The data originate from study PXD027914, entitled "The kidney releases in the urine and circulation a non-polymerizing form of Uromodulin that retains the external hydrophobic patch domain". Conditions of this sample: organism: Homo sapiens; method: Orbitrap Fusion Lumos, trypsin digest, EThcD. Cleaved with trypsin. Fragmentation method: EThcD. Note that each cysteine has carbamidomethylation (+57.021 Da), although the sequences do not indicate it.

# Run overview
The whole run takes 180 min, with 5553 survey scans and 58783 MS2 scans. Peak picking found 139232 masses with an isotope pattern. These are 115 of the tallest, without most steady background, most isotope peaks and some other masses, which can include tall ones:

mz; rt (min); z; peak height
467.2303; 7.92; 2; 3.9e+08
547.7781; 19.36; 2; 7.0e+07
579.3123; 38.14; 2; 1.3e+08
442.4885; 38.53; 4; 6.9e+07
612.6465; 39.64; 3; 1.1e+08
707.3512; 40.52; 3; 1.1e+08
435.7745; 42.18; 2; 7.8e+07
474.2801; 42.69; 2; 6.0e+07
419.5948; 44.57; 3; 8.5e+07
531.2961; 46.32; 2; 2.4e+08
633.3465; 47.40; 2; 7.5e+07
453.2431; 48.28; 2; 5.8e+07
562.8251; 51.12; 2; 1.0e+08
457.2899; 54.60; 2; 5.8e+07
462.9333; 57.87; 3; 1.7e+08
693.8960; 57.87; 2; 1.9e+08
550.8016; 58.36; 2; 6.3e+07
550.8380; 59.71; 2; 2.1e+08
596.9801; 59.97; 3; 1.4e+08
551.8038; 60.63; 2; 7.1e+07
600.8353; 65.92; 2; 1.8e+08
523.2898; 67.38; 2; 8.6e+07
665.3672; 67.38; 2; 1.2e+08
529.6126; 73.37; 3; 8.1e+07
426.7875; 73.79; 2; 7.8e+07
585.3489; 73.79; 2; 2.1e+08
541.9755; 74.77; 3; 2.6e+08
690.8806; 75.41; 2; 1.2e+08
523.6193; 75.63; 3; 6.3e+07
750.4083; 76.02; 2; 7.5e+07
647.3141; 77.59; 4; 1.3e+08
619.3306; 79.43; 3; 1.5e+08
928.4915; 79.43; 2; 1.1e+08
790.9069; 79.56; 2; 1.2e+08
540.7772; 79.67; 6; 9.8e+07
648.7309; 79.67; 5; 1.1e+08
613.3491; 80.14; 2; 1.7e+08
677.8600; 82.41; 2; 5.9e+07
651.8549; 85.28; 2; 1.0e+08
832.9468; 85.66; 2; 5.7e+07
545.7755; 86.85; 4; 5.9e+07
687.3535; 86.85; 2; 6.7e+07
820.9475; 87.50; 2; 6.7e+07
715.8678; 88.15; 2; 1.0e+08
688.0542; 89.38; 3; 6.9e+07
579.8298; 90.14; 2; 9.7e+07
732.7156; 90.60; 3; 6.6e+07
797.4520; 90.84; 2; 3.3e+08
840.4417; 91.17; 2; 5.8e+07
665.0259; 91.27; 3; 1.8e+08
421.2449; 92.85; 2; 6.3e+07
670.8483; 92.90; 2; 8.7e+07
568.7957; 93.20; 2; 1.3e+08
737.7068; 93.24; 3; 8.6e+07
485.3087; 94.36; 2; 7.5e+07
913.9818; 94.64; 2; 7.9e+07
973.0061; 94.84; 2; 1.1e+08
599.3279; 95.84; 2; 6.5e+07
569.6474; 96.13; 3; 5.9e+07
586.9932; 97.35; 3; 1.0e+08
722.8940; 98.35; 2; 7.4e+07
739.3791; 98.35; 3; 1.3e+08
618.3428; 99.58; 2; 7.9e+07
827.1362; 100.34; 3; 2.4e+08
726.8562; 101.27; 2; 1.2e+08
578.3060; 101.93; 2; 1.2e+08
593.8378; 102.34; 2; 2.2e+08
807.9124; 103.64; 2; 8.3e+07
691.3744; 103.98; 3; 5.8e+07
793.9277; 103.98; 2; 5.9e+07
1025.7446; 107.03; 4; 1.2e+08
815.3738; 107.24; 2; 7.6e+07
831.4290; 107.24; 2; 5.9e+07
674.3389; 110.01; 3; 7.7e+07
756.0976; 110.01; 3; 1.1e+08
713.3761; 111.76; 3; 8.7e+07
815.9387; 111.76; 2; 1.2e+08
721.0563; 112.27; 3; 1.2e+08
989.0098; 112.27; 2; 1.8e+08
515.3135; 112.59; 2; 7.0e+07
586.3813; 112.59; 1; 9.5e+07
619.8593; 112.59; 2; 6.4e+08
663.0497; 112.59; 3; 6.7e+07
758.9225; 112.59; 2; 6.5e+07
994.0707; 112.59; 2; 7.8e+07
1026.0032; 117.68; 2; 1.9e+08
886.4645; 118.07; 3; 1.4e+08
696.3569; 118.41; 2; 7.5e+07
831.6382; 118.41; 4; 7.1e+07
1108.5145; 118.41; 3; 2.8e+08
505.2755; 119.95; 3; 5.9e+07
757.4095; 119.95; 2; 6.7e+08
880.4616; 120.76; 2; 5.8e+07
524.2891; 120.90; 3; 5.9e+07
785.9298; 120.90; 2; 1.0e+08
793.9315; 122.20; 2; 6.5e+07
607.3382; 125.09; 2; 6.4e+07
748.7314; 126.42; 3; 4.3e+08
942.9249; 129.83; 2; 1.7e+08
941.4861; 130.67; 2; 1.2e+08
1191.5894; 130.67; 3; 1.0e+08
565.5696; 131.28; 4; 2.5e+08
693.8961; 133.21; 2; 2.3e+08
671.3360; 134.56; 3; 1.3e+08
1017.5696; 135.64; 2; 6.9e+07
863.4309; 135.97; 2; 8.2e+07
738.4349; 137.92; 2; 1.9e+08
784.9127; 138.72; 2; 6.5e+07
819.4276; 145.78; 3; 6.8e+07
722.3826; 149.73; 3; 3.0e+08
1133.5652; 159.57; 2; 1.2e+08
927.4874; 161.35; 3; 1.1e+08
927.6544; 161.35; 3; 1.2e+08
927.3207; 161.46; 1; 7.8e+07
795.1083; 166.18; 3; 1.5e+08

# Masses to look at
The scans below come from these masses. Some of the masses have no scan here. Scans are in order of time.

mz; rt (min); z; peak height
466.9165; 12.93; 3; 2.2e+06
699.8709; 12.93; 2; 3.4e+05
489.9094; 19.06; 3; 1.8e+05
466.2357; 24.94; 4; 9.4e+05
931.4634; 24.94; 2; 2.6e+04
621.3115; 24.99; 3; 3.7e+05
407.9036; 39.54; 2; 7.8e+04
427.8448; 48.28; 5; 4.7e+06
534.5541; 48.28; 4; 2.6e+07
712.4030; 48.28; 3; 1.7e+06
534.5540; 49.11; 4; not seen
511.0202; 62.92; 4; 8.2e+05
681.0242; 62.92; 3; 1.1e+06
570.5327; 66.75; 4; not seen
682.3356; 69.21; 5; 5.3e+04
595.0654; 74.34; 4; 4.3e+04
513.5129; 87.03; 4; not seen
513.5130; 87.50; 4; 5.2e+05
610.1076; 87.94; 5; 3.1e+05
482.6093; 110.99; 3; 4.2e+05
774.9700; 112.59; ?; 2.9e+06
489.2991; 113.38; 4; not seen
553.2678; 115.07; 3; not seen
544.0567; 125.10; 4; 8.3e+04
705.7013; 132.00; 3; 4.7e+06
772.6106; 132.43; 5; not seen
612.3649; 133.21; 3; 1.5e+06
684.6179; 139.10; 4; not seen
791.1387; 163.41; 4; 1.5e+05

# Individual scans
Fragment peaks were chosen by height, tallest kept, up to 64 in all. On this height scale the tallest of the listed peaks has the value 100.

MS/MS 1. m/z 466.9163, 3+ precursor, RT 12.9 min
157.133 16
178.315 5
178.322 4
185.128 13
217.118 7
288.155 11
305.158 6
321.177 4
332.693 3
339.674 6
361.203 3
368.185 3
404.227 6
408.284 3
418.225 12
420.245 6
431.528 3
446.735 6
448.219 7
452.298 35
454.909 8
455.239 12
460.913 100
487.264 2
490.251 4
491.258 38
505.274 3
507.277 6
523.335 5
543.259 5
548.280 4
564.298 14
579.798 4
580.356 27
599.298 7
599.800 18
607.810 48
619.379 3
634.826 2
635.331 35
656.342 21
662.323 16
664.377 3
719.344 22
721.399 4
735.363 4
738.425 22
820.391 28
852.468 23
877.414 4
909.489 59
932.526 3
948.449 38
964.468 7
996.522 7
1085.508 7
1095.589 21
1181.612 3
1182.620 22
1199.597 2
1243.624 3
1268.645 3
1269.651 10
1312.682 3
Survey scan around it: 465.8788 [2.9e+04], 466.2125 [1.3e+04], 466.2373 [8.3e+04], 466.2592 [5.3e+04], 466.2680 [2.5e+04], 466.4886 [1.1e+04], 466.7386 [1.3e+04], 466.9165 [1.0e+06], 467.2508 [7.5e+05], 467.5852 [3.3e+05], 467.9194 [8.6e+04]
Top hit: AIIHAGTGNGSVSSK
Conf.: 99%
Peak labels: 321.177 = y3; 420.245 = y4; 507.277 = y5; 564.298 = y6; 339.674 = y7^2; 735.363 = y8; 368.185 = y8^2; 964.468 = y11; 607.810 = y13^2; 305.158 = z3; 404.227 = z4; 491.258 = z5; 548.280 = z6; 662.323 = z7; 719.344 = z8; 820.391 = z9; 877.414 = z10; 948.449 = z11; 1085.508 = z12; 543.259 = z12^2; 599.800 = z13^2; 656.342 = z14^2; 185.128 = b2; 664.377 = b7; 332.693 = b7^2; 721.399 = b8; 361.203 = b8^2; 418.225 = b9^2; 446.735 = b10^2; 490.251 = b11^2; 452.298 = c4; 523.335 = c5; 580.356 = c6; 738.425 = c8; 852.468 = c9; 909.489 = c10; 996.522 = c11; 1095.589 = c12; 1182.620 = c13; 1269.651 = c14; 635.331 = c14^2; 217.118 = y2-17; 599.298 = y13-17^2; 1199.597 = z13+1; 1312.682 = z14+1; 1181.612 = c13-1; 1268.645 = c14-1; 157.133 = a2; 460.913 = precursor-18^3

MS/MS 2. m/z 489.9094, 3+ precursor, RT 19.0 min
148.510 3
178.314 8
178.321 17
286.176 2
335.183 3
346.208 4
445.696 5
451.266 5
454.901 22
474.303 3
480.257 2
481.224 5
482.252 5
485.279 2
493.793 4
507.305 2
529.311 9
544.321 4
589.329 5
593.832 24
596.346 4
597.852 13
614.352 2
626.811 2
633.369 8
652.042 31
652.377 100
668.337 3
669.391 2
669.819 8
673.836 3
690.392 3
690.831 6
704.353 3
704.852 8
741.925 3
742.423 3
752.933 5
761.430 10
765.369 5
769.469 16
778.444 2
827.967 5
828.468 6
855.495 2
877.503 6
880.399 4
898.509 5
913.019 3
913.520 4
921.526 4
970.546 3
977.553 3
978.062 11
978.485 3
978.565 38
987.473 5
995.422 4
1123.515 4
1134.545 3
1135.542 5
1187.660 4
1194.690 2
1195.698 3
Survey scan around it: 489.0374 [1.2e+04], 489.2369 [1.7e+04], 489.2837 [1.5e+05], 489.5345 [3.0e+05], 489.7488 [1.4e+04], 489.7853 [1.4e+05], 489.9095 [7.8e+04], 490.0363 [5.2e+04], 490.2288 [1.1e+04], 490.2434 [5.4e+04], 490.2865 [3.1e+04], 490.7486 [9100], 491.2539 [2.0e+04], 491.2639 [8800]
Top hit: AEKKDDEPGFFGK
Conf.: 90%
Peak labels: 335.183 = z3; 482.252 = z4; 765.369 = z7; 880.399 = z8; 995.422 = z9; 1123.515 = z10; 690.831 = z12^2; 346.208 = c3; 474.303 = c4; 589.329 = c5; 704.353 = c6; 987.473 = c9; 1134.545 = c10; 669.819 = c12^2; 480.257 = y4-18

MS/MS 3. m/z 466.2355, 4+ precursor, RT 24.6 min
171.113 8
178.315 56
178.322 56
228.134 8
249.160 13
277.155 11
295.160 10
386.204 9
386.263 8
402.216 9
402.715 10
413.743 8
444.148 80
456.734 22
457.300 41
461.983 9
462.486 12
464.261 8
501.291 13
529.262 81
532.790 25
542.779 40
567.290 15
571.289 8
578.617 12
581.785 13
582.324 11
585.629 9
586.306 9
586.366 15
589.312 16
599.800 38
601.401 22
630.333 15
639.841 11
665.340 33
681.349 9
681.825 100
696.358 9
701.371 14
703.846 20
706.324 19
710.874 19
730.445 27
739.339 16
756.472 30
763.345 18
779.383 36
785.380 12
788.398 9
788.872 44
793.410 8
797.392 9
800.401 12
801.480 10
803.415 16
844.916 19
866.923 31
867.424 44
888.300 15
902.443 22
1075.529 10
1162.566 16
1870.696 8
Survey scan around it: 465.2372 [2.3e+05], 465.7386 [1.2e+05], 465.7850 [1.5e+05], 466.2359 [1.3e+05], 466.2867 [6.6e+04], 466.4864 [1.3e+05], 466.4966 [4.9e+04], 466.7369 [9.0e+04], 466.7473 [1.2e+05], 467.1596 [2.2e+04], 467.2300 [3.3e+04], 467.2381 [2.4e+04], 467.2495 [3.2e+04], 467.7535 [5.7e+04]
Top hit: YLYAHGGAPQSAEDVRK
Conf.: 99%
Peak labels: 402.715 = y7^2; 529.262 = y15^3; 386.263 = z3; 501.291 = z4; 630.333 = z5; 701.371 = z6; 788.398 = z7; 542.779 = z10^2; 571.289 = z11^2; 599.800 = z12^2; 703.846 = z14^2; 785.380 = z15^2; 277.155 = b2; 665.340 = c5; 779.383 = c7; 1075.529 = c10; 1162.566 = c11; 581.785 = c11^2; 681.825 = c13^2; 739.339 = c14^2; 788.872 = c15^2; 866.923 = c16^2; 249.160 = a2; 461.983 = precursor-17^4; 867.424 = c16^2 iso1

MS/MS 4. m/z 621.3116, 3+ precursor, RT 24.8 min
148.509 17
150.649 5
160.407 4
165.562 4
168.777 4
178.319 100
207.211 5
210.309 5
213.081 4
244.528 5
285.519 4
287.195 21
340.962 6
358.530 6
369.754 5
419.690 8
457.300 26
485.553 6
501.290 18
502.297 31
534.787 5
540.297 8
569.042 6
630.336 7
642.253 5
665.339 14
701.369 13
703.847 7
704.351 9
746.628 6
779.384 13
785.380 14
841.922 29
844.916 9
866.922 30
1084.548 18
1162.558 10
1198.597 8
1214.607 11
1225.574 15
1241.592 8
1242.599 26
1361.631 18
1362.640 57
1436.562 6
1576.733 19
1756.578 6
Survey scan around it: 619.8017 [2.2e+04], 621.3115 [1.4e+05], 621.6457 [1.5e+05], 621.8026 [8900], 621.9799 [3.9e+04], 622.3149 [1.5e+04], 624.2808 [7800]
Same neutral mass as scan 3, at another charge and at about the same time. Recurring here: that scan's c7, c11, c16^2, z4, z5, z6, z14^2 and z15^2.
Top hit: YLYAHGGAPQSAEDVRK
Conf.: 99%
Peak labels: 1214.607 = y12; 287.195 = z2; 501.290 = z4; 630.336 = z5; 701.369 = z6; 1084.548 = z10; 1198.597 = z12; 703.847 = z14^2; 785.380 = z15^2; 841.922 = z16^2; 665.339 = c5; 779.384 = c7; 1162.558 = c11; 1362.640 = c13; 1576.733 = c15; 866.922 = c16^2; 502.297 = z4+1; 1361.631 = c13-1; 704.351 = z14^2 iso1

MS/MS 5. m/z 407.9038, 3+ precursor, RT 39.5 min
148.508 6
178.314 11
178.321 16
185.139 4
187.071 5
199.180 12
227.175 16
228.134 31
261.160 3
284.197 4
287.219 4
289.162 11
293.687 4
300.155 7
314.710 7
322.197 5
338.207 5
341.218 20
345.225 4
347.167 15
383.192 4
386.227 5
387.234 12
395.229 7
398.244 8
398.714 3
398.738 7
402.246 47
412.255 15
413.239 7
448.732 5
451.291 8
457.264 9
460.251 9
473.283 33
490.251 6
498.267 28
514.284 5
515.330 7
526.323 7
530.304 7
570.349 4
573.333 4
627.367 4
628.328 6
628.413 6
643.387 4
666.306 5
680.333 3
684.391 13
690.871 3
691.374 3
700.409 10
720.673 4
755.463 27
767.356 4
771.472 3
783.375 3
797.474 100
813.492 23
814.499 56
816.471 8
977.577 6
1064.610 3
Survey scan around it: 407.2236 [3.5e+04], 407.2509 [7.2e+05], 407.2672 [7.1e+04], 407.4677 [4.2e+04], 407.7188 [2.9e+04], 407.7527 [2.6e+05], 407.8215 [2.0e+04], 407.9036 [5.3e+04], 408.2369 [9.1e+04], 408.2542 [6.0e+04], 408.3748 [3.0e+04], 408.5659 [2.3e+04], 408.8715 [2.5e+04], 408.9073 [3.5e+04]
Top hit: LLVLTGPEHSR
Conf.: 80%
Peak labels: 783.375 = y7; 448.732 = y8^2; 498.267 = y9^2; 383.192 = z3; 666.306 = z6; 767.356 = z7; 227.175 = b2; 977.577 = c9; 1064.610 = c10; 199.180 = a2

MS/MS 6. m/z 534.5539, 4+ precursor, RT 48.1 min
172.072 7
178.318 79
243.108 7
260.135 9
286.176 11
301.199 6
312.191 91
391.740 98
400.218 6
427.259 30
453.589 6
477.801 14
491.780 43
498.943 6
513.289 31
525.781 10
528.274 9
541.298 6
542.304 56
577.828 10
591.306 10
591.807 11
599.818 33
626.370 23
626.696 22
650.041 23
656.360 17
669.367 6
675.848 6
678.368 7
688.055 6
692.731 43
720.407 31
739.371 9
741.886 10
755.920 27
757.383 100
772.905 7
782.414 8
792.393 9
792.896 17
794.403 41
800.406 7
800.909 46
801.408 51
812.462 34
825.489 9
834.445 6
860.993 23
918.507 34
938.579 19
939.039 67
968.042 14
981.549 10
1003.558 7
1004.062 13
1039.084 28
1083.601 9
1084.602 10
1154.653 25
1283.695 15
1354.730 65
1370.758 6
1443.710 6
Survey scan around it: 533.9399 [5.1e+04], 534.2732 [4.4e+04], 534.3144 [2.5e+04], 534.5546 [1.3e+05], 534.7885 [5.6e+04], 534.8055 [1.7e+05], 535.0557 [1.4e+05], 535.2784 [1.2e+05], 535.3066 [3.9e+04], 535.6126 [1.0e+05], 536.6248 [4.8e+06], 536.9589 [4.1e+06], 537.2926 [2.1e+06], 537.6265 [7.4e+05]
Top hit: GNARPIRAETDLKLPADVAK
Conf.: 99%
Peak labels: 477.801 = y9^2; 1370.758 = y13; 301.199 = z3; 825.489 = z8; 938.579 = z9; 1154.653 = z11; 577.828 = z11^2; 1283.695 = z12; 1354.730 = z13; 755.920 = z14^2; 812.462 = z15^2; 939.039 = z17^2; 650.041 = z18^3; 688.055 = z19^3; 172.072 = b2; 243.108 = b3; 591.306 = b11^2; 260.135 = c3; 513.289 = c5; 626.370 = c6; 391.740 = c7^2; 427.259 = c8^2; 491.780 = c9^2; 1083.601 = c10; 542.304 = c10^2; 599.818 = c11^2; 400.218 = c11^3; 656.360 = c12^2; 720.407 = c13^2; 860.993 = c16^2; 918.507 = c17^2; 968.042 = c18^2; 1003.558 = c19^2; 981.549 = c9-1; 591.807 = b11^2 iso1; 1004.062 = c19^2 iso1; 1084.602 = c10 iso1

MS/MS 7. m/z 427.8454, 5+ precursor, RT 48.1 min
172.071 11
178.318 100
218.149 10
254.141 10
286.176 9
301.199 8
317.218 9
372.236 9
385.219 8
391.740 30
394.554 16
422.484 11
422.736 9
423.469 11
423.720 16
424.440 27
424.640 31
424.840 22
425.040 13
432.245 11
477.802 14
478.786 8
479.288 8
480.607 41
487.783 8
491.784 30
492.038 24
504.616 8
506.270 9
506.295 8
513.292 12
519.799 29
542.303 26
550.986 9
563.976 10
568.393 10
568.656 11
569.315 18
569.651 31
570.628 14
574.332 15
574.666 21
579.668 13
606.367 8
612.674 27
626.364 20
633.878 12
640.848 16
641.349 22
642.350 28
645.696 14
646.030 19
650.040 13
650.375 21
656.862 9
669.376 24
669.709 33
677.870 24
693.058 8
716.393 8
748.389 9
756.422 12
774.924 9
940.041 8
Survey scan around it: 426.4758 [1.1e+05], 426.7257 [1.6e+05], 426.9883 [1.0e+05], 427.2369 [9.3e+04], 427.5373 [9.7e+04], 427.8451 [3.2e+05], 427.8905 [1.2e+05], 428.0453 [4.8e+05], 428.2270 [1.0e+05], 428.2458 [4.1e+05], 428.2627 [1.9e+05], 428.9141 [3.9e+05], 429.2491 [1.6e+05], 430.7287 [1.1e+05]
The same neutral mass as scan 6, in a different charge state and at about the same time. Shared peaks include scan 6's b2, c5, c7^2, c9^2, c10^2, y9^2, z3 and z18^3.
Top hit: GNARPIRAETDLKLPADVAK
Conf.: 99%
Peak labels: 218.149 = y2; 317.218 = y3; 432.245 = y4; 477.802 = y9^2; 579.668 = y16^3; 301.199 = z3; 642.350 = z12^2; 677.870 = z13^2; 650.040 = z18^3; 172.071 = b2; 568.656 = b16^3; 513.292 = c5; 391.740 = c7^2; 491.784 = c9^2; 542.303 = c10^2; 480.607 = c13^3; 574.332 = c16^3; 612.674 = c17^3; 645.696 = c18^3; 669.376 = c19^3; 641.349 = y12-18^2; 424.440 = precursor-17^5; 424.640 = precursor-17^5 iso1; 424.840 = precursor-17^5 iso2; 425.040 = precursor-17^5 iso3; 574.666 = c16^3 iso1; 646.030 = c18^3 iso1; 650.375 = z18^3 iso1; 669.709 = c19^3 iso1

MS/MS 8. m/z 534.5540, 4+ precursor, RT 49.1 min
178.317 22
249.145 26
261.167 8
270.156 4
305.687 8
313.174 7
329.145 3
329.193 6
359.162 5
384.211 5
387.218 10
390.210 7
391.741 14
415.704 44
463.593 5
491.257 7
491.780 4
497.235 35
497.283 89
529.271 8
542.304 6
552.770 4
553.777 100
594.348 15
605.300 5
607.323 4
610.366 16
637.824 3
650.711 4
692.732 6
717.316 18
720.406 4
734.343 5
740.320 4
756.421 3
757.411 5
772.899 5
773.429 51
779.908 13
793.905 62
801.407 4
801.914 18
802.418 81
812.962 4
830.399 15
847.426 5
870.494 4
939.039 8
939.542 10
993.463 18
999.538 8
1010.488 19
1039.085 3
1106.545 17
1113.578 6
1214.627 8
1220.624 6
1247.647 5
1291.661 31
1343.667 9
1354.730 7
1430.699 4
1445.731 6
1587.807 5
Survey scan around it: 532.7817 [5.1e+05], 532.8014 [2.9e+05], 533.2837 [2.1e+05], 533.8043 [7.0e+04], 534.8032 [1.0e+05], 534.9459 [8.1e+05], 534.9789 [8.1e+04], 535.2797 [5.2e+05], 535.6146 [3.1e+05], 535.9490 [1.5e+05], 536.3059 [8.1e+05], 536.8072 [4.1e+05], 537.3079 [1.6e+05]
Same precursor as scan 6. Recurring here: scan 6's c7^2, c9^2, c10^2, c13^2, z13 and z17^2.
Top hit: GNARPIRAETDLKLPADVAK
Conf.: 90%
Peak labels: 1354.730 = z13; 939.039 = z17^2; 391.741 = c7^2; 491.780 = c9^2; 542.304 = c10^2; 720.406 = c13^2; 939.542 = z17^2 iso1
Looks chimeric with: RSETNEIYIPAGPR (3+, m/z 534.95): 329.193 = y3; 497.283 = y5; 610.366 = y6; 717.316 = b6; 773.429 = y7; 830.399 = b7; 993.463 = b8; 1106.545 = b9

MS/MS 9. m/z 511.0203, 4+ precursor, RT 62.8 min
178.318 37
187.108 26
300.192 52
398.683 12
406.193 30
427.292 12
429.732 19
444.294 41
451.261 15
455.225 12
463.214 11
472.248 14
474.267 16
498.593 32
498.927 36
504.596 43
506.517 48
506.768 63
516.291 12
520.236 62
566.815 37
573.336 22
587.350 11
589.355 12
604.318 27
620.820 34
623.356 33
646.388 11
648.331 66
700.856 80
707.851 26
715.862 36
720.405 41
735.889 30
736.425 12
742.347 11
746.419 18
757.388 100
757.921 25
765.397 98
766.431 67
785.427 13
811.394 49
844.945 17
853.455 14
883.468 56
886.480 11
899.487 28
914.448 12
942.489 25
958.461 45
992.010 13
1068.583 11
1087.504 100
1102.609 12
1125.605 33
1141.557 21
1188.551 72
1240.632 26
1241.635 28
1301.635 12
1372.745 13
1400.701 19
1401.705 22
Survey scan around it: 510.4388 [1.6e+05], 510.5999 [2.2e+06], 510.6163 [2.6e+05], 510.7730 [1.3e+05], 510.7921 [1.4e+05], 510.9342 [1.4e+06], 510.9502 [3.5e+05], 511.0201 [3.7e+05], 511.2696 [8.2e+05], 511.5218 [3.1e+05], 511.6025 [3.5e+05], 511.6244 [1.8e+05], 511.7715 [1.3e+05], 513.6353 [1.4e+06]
Top hit: HAQASETALTNLFTGRPAR
Conf.: 90%
Peak labels: 516.291 = y9^2; 566.815 = y10^2; 623.356 = y11^2; 451.261 = z8^2; 844.945 = z16^2; 398.683 = b8^2; 455.225 = b9^2; 742.347 = c7; 1141.557 = c11; 1401.705 = c13; 942.489 = c18^2; 1400.701 = c13-1; 506.517 = precursor-18^4; 506.768 = precursor-17^4

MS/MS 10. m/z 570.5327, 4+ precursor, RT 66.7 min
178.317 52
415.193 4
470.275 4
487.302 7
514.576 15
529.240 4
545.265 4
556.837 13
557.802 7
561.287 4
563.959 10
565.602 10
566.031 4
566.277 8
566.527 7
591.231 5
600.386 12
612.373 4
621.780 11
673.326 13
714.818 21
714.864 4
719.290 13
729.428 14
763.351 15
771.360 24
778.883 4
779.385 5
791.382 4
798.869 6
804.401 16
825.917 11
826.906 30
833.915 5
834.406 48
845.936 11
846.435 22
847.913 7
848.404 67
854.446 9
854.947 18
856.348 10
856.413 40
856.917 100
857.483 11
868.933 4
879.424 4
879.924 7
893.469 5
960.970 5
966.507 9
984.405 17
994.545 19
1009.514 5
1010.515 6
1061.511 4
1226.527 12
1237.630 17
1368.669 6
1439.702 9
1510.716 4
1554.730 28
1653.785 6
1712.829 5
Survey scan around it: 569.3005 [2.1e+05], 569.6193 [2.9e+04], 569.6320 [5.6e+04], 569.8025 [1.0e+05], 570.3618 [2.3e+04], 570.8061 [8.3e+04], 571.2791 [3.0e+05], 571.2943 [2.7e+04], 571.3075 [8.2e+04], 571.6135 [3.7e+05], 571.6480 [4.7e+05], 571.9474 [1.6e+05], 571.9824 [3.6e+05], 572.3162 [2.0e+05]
Top hit: QDVQGQRPMWAIENSLNHR
Conf.: 90%
Peak labels: 804.401 = z13^2; 960.970 = z16^2; 1010.515 = z17^2; 1653.785 = b14; 545.265 = c5; 673.326 = c6; 778.883 = c13^2; 879.424 = c15^2; 1061.511 = c18^2; 1009.514 = y17-18^2; 566.031 = precursor-18^4; 566.277 = precursor-17^4; 566.527 = precursor-17^4 iso1; 779.385 = c13^2 iso1; 879.924 = c15^2 iso1

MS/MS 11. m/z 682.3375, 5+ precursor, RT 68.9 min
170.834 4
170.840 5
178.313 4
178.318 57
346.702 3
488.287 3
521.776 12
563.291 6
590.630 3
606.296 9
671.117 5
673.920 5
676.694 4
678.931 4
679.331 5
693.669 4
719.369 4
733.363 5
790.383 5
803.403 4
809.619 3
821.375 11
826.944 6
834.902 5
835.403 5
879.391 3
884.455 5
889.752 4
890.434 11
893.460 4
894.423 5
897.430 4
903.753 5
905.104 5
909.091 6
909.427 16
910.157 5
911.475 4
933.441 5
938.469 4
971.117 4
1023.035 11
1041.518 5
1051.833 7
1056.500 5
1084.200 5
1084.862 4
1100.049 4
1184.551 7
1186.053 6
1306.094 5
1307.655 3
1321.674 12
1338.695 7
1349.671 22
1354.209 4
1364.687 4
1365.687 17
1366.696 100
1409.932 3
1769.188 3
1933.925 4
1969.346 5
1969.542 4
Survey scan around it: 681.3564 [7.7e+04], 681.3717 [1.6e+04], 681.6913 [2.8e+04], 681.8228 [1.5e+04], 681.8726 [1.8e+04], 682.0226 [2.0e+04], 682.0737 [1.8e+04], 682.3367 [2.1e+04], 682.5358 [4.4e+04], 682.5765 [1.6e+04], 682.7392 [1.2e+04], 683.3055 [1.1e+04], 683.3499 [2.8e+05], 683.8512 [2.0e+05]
Top hit: not identified

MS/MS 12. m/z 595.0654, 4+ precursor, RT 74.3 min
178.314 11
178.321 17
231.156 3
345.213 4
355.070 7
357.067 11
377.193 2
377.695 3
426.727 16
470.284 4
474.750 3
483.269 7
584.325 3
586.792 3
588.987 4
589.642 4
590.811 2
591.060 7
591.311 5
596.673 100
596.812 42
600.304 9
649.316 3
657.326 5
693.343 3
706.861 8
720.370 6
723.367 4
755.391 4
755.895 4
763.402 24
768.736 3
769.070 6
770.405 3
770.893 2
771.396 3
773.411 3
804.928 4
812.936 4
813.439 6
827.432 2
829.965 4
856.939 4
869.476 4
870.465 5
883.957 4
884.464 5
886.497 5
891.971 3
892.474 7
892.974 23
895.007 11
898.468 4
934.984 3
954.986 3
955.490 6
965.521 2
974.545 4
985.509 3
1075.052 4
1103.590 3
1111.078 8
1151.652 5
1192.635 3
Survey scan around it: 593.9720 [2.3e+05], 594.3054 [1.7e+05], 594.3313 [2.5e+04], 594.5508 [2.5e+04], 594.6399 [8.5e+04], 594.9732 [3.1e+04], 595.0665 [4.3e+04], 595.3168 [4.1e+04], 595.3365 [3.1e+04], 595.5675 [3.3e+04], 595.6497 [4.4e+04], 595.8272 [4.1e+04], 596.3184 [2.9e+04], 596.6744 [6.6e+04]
Top hit: GRAPANWVLVNGETETGVTLHR
Conf.: 99%
Peak labels: 600.304 = y11^2; 657.326 = y12^2; 706.861 = y13^2; 763.402 = y14^2; 812.936 = y15^2; 649.316 = z12^2; 755.391 = z14^2; 804.928 = z15^2; 954.986 = z17^2; 768.736 = z21^3; 377.193 = b7^2; 426.727 = b8^2; 483.269 = b9^2; 231.156 = c2; 470.284 = c5; 584.325 = c6; 770.405 = c7; 869.476 = c8; 856.939 = c16^2; 934.984 = c18^2; 985.509 = c19^2; 590.811 = precursor-17^4; 755.895 = z14^2 iso1; 769.070 = z21^3 iso1; 813.439 = y15^2 iso1; 955.490 = z17^2 iso1

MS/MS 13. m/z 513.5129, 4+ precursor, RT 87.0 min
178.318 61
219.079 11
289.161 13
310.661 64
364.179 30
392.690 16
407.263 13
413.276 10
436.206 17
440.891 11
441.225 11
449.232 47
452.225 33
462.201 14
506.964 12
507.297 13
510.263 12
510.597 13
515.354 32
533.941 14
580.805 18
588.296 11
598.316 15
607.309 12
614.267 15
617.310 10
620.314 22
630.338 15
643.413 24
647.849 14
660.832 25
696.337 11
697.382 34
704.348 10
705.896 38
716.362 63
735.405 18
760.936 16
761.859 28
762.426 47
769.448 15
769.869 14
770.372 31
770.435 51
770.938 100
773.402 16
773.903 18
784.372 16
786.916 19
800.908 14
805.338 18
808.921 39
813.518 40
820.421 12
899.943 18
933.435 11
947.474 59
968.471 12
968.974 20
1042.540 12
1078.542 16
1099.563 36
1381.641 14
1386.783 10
Top hit: VHMAHINFPLVGDPAYGGR
Conf.: 99%
Peak labels: 289.161 = y3; 452.225 = y4; 620.314 = y6; 310.661 = y6^2; 436.206 = z4; 899.943 = z17^2; 968.471 = z18^2; 580.805 = b10^2; 630.338 = b11^2; 716.362 = b13^2; 510.263 = b14^3; 533.941 = b15^3; 588.296 = b16^3; 820.421 = c7; 773.402 = c14^2; 808.921 = c15^2; 947.474 = c18^2; 933.435 = b8-17; 510.597 = b14^3 iso1; 773.903 = c14^2 iso1; 968.974 = z18^2 iso1

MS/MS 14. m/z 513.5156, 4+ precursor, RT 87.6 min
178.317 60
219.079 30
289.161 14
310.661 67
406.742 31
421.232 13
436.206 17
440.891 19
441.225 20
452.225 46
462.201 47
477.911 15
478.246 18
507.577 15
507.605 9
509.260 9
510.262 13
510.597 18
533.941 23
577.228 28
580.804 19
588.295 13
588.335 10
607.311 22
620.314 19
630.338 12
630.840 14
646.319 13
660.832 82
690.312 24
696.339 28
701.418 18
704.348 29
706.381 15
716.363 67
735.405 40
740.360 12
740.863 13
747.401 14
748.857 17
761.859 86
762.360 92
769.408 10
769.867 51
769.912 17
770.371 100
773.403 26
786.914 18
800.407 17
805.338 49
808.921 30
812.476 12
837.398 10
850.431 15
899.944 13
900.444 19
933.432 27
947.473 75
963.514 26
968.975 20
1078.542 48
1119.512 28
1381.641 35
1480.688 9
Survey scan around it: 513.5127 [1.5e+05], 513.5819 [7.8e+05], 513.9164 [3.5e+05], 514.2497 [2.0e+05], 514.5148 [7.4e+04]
The same precursor as scan 13. Recurring here: scan 13's c15^2, c18^2, y3, y4, y6, y6^2, z4 and z17^2.
Top hit: VHMAHINFPLVGDPAYGGR
Conf.: 90%
Peak labels: 289.161 = y3; 452.225 = y4; 620.314 = y6; 310.661 = y6^2; 436.206 = z4; 899.944 = z17^2; 580.804 = b10^2; 630.338 = b11^2; 716.363 = b13^2; 477.911 = b13^3; 510.262 = b14^3; 800.407 = b15^2; 533.941 = b15^3; 588.295 = b16^3; 706.381 = c6; 773.403 = c14^2; 808.921 = c15^2; 947.473 = c18^2; 933.432 = b8-17; 509.260 = precursor-17^4; 478.246 = b13^3 iso1; 510.597 = b14^3 iso1; 630.840 = b11^2 iso1; 900.444 = z17^2 iso1
Looks chimeric with: TPPEDPSIIQAIEK (3+, m/z 513.28): 588.335 = y5; 701.418 = y6; 837.398 = b8; 1078.542 = b10

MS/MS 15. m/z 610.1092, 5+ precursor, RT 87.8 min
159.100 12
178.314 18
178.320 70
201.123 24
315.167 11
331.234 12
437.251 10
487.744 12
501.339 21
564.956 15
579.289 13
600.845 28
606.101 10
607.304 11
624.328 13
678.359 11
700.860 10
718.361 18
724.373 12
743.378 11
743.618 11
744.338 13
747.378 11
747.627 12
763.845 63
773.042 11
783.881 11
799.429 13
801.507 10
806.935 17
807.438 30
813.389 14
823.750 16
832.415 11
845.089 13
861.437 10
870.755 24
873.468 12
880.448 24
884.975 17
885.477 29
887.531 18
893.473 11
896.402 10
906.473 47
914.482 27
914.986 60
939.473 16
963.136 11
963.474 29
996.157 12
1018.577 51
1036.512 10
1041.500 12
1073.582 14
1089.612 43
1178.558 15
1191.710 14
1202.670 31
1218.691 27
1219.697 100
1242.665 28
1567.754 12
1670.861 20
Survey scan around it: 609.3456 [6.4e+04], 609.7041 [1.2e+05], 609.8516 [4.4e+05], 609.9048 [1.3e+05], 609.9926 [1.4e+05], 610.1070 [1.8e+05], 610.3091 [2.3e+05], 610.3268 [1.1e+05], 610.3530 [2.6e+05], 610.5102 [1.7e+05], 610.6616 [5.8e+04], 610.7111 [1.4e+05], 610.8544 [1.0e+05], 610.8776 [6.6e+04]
Top hit: ASGAQFAYDLHLTSSRPLVLQGDHGYSR
Conf.: 45%
Peak labels: 159.100 = z1; 823.750 = z22^3; 579.289 = c6; 813.389 = c8; 1041.500 = c10; 1178.558 = c11; 783.881 = c15^2; 607.304 = c17^3; 861.437 = c24^3; 880.448 = c25^3
Looks chimeric with: SIDSTTLGLLAK (2+, m/z 609.85): 201.123 = b2; 331.234 = y3; 501.339 = y5; 718.361 = b7; 1018.577 = y10

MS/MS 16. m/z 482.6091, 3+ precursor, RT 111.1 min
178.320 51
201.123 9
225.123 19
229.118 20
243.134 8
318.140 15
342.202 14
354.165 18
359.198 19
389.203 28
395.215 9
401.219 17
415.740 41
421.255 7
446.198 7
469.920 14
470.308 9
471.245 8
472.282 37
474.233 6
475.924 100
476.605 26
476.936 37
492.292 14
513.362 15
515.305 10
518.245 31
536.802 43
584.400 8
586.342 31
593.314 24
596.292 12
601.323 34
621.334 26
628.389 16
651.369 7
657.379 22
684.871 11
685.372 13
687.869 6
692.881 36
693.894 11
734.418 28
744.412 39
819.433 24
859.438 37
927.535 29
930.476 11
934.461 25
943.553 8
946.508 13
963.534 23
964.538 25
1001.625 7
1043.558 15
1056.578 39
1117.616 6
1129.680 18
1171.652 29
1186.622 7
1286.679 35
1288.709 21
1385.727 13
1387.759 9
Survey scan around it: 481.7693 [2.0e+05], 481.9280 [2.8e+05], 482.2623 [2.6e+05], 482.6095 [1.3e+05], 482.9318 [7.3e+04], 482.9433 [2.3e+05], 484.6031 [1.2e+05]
Top hit: QDGQFLLDLIKR
Conf.: 99%
Peak labels: 513.362 = z4; 628.389 = z5; 1001.625 = z8; 1129.680 = z9; 651.369 = z11^2; 318.140 = c3; 446.198 = c4; 819.433 = c7; 934.461 = c8; 476.605 = precursor-18^3; 476.936 = precursor-17^3

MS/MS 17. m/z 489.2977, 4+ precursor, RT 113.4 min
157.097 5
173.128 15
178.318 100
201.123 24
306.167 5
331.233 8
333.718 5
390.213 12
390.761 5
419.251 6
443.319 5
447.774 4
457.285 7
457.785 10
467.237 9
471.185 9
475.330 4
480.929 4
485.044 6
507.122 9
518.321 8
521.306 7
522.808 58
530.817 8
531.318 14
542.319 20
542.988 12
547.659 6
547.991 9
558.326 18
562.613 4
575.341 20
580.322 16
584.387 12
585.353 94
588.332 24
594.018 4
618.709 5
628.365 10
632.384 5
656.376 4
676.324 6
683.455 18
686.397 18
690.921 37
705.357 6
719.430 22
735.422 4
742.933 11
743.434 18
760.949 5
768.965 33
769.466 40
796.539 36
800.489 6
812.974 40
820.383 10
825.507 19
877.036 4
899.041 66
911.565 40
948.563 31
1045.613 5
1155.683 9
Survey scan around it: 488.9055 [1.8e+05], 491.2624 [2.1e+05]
Top hit: SLIRPVIDFPKPGVIFR
Conf.: 99%
Peak labels: 457.285 = y8^2; 530.817 = y9^2; 588.332 = y10^2; 742.933 = y13^2; 547.659 = y14^3; 585.353 = y15^3; 306.167 = z2; 419.251 = z3; 518.321 = z4; 575.341 = z5; 800.489 = z7; 522.808 = z9^2; 580.322 = z10^2; 686.397 = z12^2; 812.974 = z14^2; 542.319 = z14^3; 201.123 = b2; 333.718 = b6^2; 447.774 = b8^2; 521.306 = b9^2; 594.018 = b16^3; 331.233 = c3; 584.387 = c5; 683.455 = c6; 796.539 = c7; 911.565 = c8; 1155.683 = c10; 690.921 = c12^2; 719.430 = c13^2; 768.965 = c14^2; 825.507 = c15^2; 899.041 = c16^2; 1045.613 = z9+1; 173.128 = a2; 485.044 = precursor-17^4; 157.097 = internal GV; 547.991 = y14^3 iso1; 743.434 = y13^2 iso1; 769.466 = c14^2 iso1

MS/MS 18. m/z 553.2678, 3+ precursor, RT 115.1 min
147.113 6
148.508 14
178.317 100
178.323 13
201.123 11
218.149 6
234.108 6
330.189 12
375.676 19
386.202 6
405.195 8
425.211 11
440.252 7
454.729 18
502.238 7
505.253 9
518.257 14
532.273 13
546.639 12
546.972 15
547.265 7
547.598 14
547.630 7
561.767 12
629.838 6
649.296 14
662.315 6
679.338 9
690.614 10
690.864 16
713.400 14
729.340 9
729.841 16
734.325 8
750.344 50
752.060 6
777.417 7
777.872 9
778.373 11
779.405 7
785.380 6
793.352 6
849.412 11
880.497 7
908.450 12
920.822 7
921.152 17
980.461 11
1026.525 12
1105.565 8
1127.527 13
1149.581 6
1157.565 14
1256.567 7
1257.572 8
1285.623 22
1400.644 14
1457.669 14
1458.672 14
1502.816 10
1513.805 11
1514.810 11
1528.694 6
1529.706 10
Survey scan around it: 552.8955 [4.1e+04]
Top hit: SLANEFFVTMQDGAK
Conf.: 99%
Peak labels: 147.113 = y1; 218.149 = y2; 518.257 = y5; 649.296 = y6; 750.344 = y7; 375.676 = y7^2; 849.412 = y8; 425.211 = y8^2; 1457.669 = y13; 729.340 = y13^2; 502.238 = z5; 734.325 = z7; 980.461 = z9; 1127.527 = z10; 1256.567 = z11; 777.872 = z14^2; 201.123 = b2; 386.202 = b4; 662.315 = b6; 908.450 = b8; 532.273 = c5; 679.338 = c6; 1026.525 = c9; 1157.565 = c10; 1285.623 = c11; 1400.644 = c12; 547.265 = precursor-18^3; 547.598 = precursor-18^3 iso1; 778.373 = z14^2 iso1; 1257.572 = z11 iso1; 1458.672 = y13 iso1

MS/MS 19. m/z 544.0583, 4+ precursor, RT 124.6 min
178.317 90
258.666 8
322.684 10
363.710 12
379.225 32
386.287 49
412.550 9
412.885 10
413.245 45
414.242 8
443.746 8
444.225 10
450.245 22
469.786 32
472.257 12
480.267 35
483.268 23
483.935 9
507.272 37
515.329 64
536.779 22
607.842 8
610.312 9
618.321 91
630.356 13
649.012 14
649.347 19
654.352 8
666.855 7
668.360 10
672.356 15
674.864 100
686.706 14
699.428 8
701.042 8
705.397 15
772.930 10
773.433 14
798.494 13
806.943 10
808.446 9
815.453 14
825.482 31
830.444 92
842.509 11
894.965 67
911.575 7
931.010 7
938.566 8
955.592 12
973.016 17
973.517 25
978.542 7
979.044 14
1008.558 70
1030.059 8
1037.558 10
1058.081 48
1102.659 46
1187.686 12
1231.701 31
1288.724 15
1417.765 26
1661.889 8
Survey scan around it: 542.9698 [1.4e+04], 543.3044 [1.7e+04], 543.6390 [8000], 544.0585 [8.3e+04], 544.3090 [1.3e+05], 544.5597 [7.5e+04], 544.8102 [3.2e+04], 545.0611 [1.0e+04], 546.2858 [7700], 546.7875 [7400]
Top hit: VLREDIVIFEGELESLRR
Conf.: 90%
Peak labels: 480.267 = y8^2; 618.321 = y10^2; 412.550 = y10^3; 674.864 = y11^2; 450.245 = y11^3; 483.268 = y12^3; 654.352 = y16^3; 1037.558 = y17^2; 322.684 = z5^2; 379.225 = z6^2; 443.746 = z7^2; 472.257 = z8^2; 536.779 = z9^2; 610.312 = z10^2; 666.855 = z11^2; 772.930 = z13^2; 894.965 = z15^2; 973.016 = z16^2; 649.012 = z16^3; 686.706 = z17^3; 363.710 = b6^2; 825.482 = b7; 413.245 = b7^2; 938.566 = b8; 469.786 = b8^2; 607.842 = b10^2; 386.287 = c3; 515.329 = c4; 630.356 = c5; 842.509 = c7; 955.592 = c8; 1102.659 = c9; 1231.701 = c10; 1288.724 = c11; 1417.765 = c12; 830.444 = c14^2; 1008.558 = c17^2; 412.885 = y10^3 iso1; 649.347 = z16^3 iso1; 773.433 = z13^2 iso1; 973.517 = z16^2 iso1

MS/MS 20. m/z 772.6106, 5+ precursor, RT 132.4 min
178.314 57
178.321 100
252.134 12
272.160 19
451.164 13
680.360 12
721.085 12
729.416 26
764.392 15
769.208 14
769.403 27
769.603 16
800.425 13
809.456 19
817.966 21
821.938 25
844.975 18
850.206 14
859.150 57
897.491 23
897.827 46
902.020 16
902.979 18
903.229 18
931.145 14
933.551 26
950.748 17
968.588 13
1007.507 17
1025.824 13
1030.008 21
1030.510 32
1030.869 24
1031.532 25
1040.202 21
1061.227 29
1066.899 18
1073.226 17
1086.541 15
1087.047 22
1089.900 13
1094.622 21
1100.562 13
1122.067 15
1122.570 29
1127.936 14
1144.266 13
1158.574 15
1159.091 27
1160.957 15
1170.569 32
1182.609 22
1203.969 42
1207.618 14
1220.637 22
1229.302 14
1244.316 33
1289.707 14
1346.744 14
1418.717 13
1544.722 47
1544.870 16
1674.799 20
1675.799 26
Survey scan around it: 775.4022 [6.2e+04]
Top hit: FSEVLSTPEYDNFKSPVTLALGHDIGGKPVITDLAK
Conf.: 90%
Peak labels: 968.588 = z9; 809.456 = z16^2; 844.975 = z17^2; 729.416 = z22^3; 859.150 = z25^3; 897.491 = z26^3; 1089.900 = z31^3; 252.134 = c2; 680.360 = c6; 1007.507 = c9; 1170.569 = c10; 1674.799 = c14; 1030.008 = c18^2; 1086.541 = c19^2; 1122.067 = c20^2; 1144.266 = c32^3; 1182.609 = c33^3; 769.208 = precursor-17^5; 769.403 = precursor-17^5 iso1; 769.603 = precursor-17^5 iso2; 897.827 = z26^3 iso1; 1030.510 = c18^2 iso1; 1087.047 = c19^2 iso1; 1122.570 = c20^2 iso1; 1675.799 = c14 iso1

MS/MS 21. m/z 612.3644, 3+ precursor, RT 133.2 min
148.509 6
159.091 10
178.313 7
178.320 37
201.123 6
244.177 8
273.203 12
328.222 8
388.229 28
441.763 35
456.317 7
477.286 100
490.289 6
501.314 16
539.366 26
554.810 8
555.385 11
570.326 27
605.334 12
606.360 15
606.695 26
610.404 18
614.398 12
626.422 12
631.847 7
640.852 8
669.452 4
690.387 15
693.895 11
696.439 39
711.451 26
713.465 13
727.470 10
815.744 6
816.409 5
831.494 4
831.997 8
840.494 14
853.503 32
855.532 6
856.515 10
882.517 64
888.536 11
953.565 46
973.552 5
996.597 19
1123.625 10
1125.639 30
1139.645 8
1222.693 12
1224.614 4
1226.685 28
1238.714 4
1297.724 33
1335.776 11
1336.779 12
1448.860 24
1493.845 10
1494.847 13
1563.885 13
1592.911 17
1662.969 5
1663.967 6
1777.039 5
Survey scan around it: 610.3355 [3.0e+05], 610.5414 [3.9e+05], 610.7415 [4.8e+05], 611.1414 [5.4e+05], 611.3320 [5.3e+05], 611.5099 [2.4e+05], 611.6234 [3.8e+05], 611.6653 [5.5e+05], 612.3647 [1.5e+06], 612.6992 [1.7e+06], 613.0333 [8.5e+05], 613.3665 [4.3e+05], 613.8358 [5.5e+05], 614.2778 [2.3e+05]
Top hit: RVDLLVWPETAVPVLK
Conf.: 85%
Lower-ranked matches: RVDLIVWPETAVPVLK (prob. 15%)
The sequence fits with Ile and with Leu.
Peak labels under the best match: 456.317 = y4; 555.385 = y5; 626.422 = y6; 727.470 = y7; 856.515 = y8; 953.565 = y9; 477.286 = y9^2; 1139.645 = y10; 570.326 = y10^2; 1238.714 = y11; 244.177 = z2; 539.366 = z5; 610.404 = z6; 711.451 = z7; 840.494 = z8; 1123.625 = z10; 1222.693 = z11; 1335.776 = z12; 1448.860 = z13; 1563.885 = z14; 1662.969 = z15; 696.439 = b6; 882.517 = b7; 441.763 = b7^2; 490.289 = b8^2; 554.810 = b9^2; 605.334 = b10^2; 640.852 = b11^2; 690.387 = b12^2; 273.203 = c2; 388.229 = c3; 501.314 = c4; 614.398 = c5; 713.465 = c6; 996.597 = c8; 1125.639 = c9; 1226.685 = c10; 1297.724 = c11; 1493.845 = c13; 1592.911 = c14; 853.503 = c15^2; 1336.779 = z12+1; 1663.967 = z15+1; 631.847 = b11-18^2; 606.360 = precursor-18^3; 159.091 = W immonium; 606.695 = precursor-18^3 iso1; 1494.847 = c13 iso1

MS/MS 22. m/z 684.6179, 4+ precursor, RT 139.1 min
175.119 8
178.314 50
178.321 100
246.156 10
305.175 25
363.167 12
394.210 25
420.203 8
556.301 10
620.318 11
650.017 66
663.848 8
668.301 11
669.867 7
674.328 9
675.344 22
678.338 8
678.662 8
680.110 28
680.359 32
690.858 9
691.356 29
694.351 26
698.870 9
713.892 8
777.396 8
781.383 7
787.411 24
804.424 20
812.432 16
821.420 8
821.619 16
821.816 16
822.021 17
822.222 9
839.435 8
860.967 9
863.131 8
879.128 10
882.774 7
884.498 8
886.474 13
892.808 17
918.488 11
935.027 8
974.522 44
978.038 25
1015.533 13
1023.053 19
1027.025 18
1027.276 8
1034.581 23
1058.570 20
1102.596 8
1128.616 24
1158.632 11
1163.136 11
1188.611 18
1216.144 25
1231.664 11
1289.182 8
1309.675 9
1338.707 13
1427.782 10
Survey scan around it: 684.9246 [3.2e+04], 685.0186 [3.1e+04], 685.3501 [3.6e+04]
Top hit: MRDLSALPNLNVALIQTSLAWHDR picked at isotope +1
Conf.: 90%
Peak labels: 175.119 = y1; 812.432 = y14^2; 974.522 = y17^2; 650.017 = y17^3; 668.301 = z5; 781.383 = z6; 860.967 = z15^2; 1023.053 = z18^2; 1058.570 = z19^2; 1158.632 = z21^2; 1216.144 = z22^2; 863.131 = z23^3; 674.328 = b6; 787.411 = b7; 394.210 = b7^2; 556.301 = b10^2; 305.175 = c2; 420.203 = c3; 620.318 = c5; 691.356 = c6; 1015.533 = c9; 1128.616 = c10; 978.038 = c18^2; 1034.581 = c19^2; 1163.136 = c21^2; 1231.664 = c22^2; 1289.182 = c23^2; 680.110 = precursor-17^4; 680.359 = precursor-17^4 iso1

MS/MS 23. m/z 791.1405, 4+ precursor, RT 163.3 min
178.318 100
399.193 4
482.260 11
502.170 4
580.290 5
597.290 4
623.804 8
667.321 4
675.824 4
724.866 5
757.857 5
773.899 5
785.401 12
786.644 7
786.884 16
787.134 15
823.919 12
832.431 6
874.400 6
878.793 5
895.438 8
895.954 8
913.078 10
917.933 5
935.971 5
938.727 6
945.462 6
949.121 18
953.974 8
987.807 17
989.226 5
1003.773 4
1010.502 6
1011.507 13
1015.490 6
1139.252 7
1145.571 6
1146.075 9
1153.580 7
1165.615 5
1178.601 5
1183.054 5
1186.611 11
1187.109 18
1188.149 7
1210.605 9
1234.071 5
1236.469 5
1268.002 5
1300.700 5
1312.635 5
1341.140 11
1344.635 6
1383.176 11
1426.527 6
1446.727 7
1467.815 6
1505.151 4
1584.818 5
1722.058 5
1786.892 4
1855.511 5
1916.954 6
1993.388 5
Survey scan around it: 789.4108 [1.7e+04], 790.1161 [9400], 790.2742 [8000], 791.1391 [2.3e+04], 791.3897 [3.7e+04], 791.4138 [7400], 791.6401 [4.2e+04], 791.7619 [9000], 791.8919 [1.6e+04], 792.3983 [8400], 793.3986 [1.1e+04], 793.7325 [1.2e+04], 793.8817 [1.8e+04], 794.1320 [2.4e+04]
Top hit: TVTYDFERLMDGATLVSSSGFGDALIKHM
Conf.: 99%
Peak labels: 724.866 = y14^2; 895.954 = y18^2; 1153.580 = y22^2; 987.807 = y27^3; 399.193 = z3; 580.290 = z11^2; 623.804 = z12^2; 667.321 = z13^2; 823.919 = z16^2; 945.462 = z19^2; 1145.571 = z22^2; 1341.140 = z25^2; 1015.490 = z28^3; 482.260 = c4; 597.290 = c5; 1916.954 = c17; 1234.071 = c23^2; 1446.727 = c27^2; 1010.502 = c28^3; 786.644 = precursor-18^4; 786.884 = precursor-17^4; 787.134 = precursor-17^4 iso1; 1146.075 = z22^2 iso1

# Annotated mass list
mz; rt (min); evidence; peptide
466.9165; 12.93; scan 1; AIIHAGTGNGSVSSK
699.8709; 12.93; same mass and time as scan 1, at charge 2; AIIHAGTGNGSVSSK
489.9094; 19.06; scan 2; AEKKDDEPGFFGK
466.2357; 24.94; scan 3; YLYAHGGAPQSAEDVRK
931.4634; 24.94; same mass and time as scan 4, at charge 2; YLYAHGGAPQSAEDVRK
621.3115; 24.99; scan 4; YLYAHGGAPQSAEDVRK
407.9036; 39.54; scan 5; LLVLTGPEHSR (uncertain)
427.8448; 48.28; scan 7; GNARPIRAETDLKLPADVAK
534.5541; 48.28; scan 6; GNARPIRAETDLKLPADVAK
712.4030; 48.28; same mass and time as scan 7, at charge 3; GNARPIRAETDLKLPADVAK
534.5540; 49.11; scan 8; GNARPIRAETDLKLPADVAK
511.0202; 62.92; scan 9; HAQASETALTNLFTGRPAR
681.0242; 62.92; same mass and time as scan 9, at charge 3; HAQASETALTNLFTGRPAR
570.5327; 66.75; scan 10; QDVQGQRPMWAIENSLNHR
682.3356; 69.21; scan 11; not assigned
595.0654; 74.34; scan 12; GRAPANWVLVNGETETGVTLHR
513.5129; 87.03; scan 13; VHMAHINFPLVGDPAYGGR
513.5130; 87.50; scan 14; VHMAHINFPLVGDPAYGGR
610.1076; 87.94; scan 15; ASGAQFAYDLHLTSSRPLVLQGDHGYSR (only a guess)
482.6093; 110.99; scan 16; QDGQFLLDLIKR
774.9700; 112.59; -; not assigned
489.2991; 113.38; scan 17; SLIRPVIDFPKPGVIFR
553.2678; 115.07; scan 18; SLANEFFVTMQDGAK
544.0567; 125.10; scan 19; VLREDIVIFEGELESLRR
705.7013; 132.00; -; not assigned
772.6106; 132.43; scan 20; FSEVLSTPEYDNFKSPVTLALGHDIGGKPVITDLAK
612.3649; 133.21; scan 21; RVDLLVWPETAVPVLK
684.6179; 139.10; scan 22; MRDLSALPNLNVALIQTSLAWHDR picked at isotope +1
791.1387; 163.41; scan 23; TVTYDFERLMDGATLVSSSGFGDALIKHM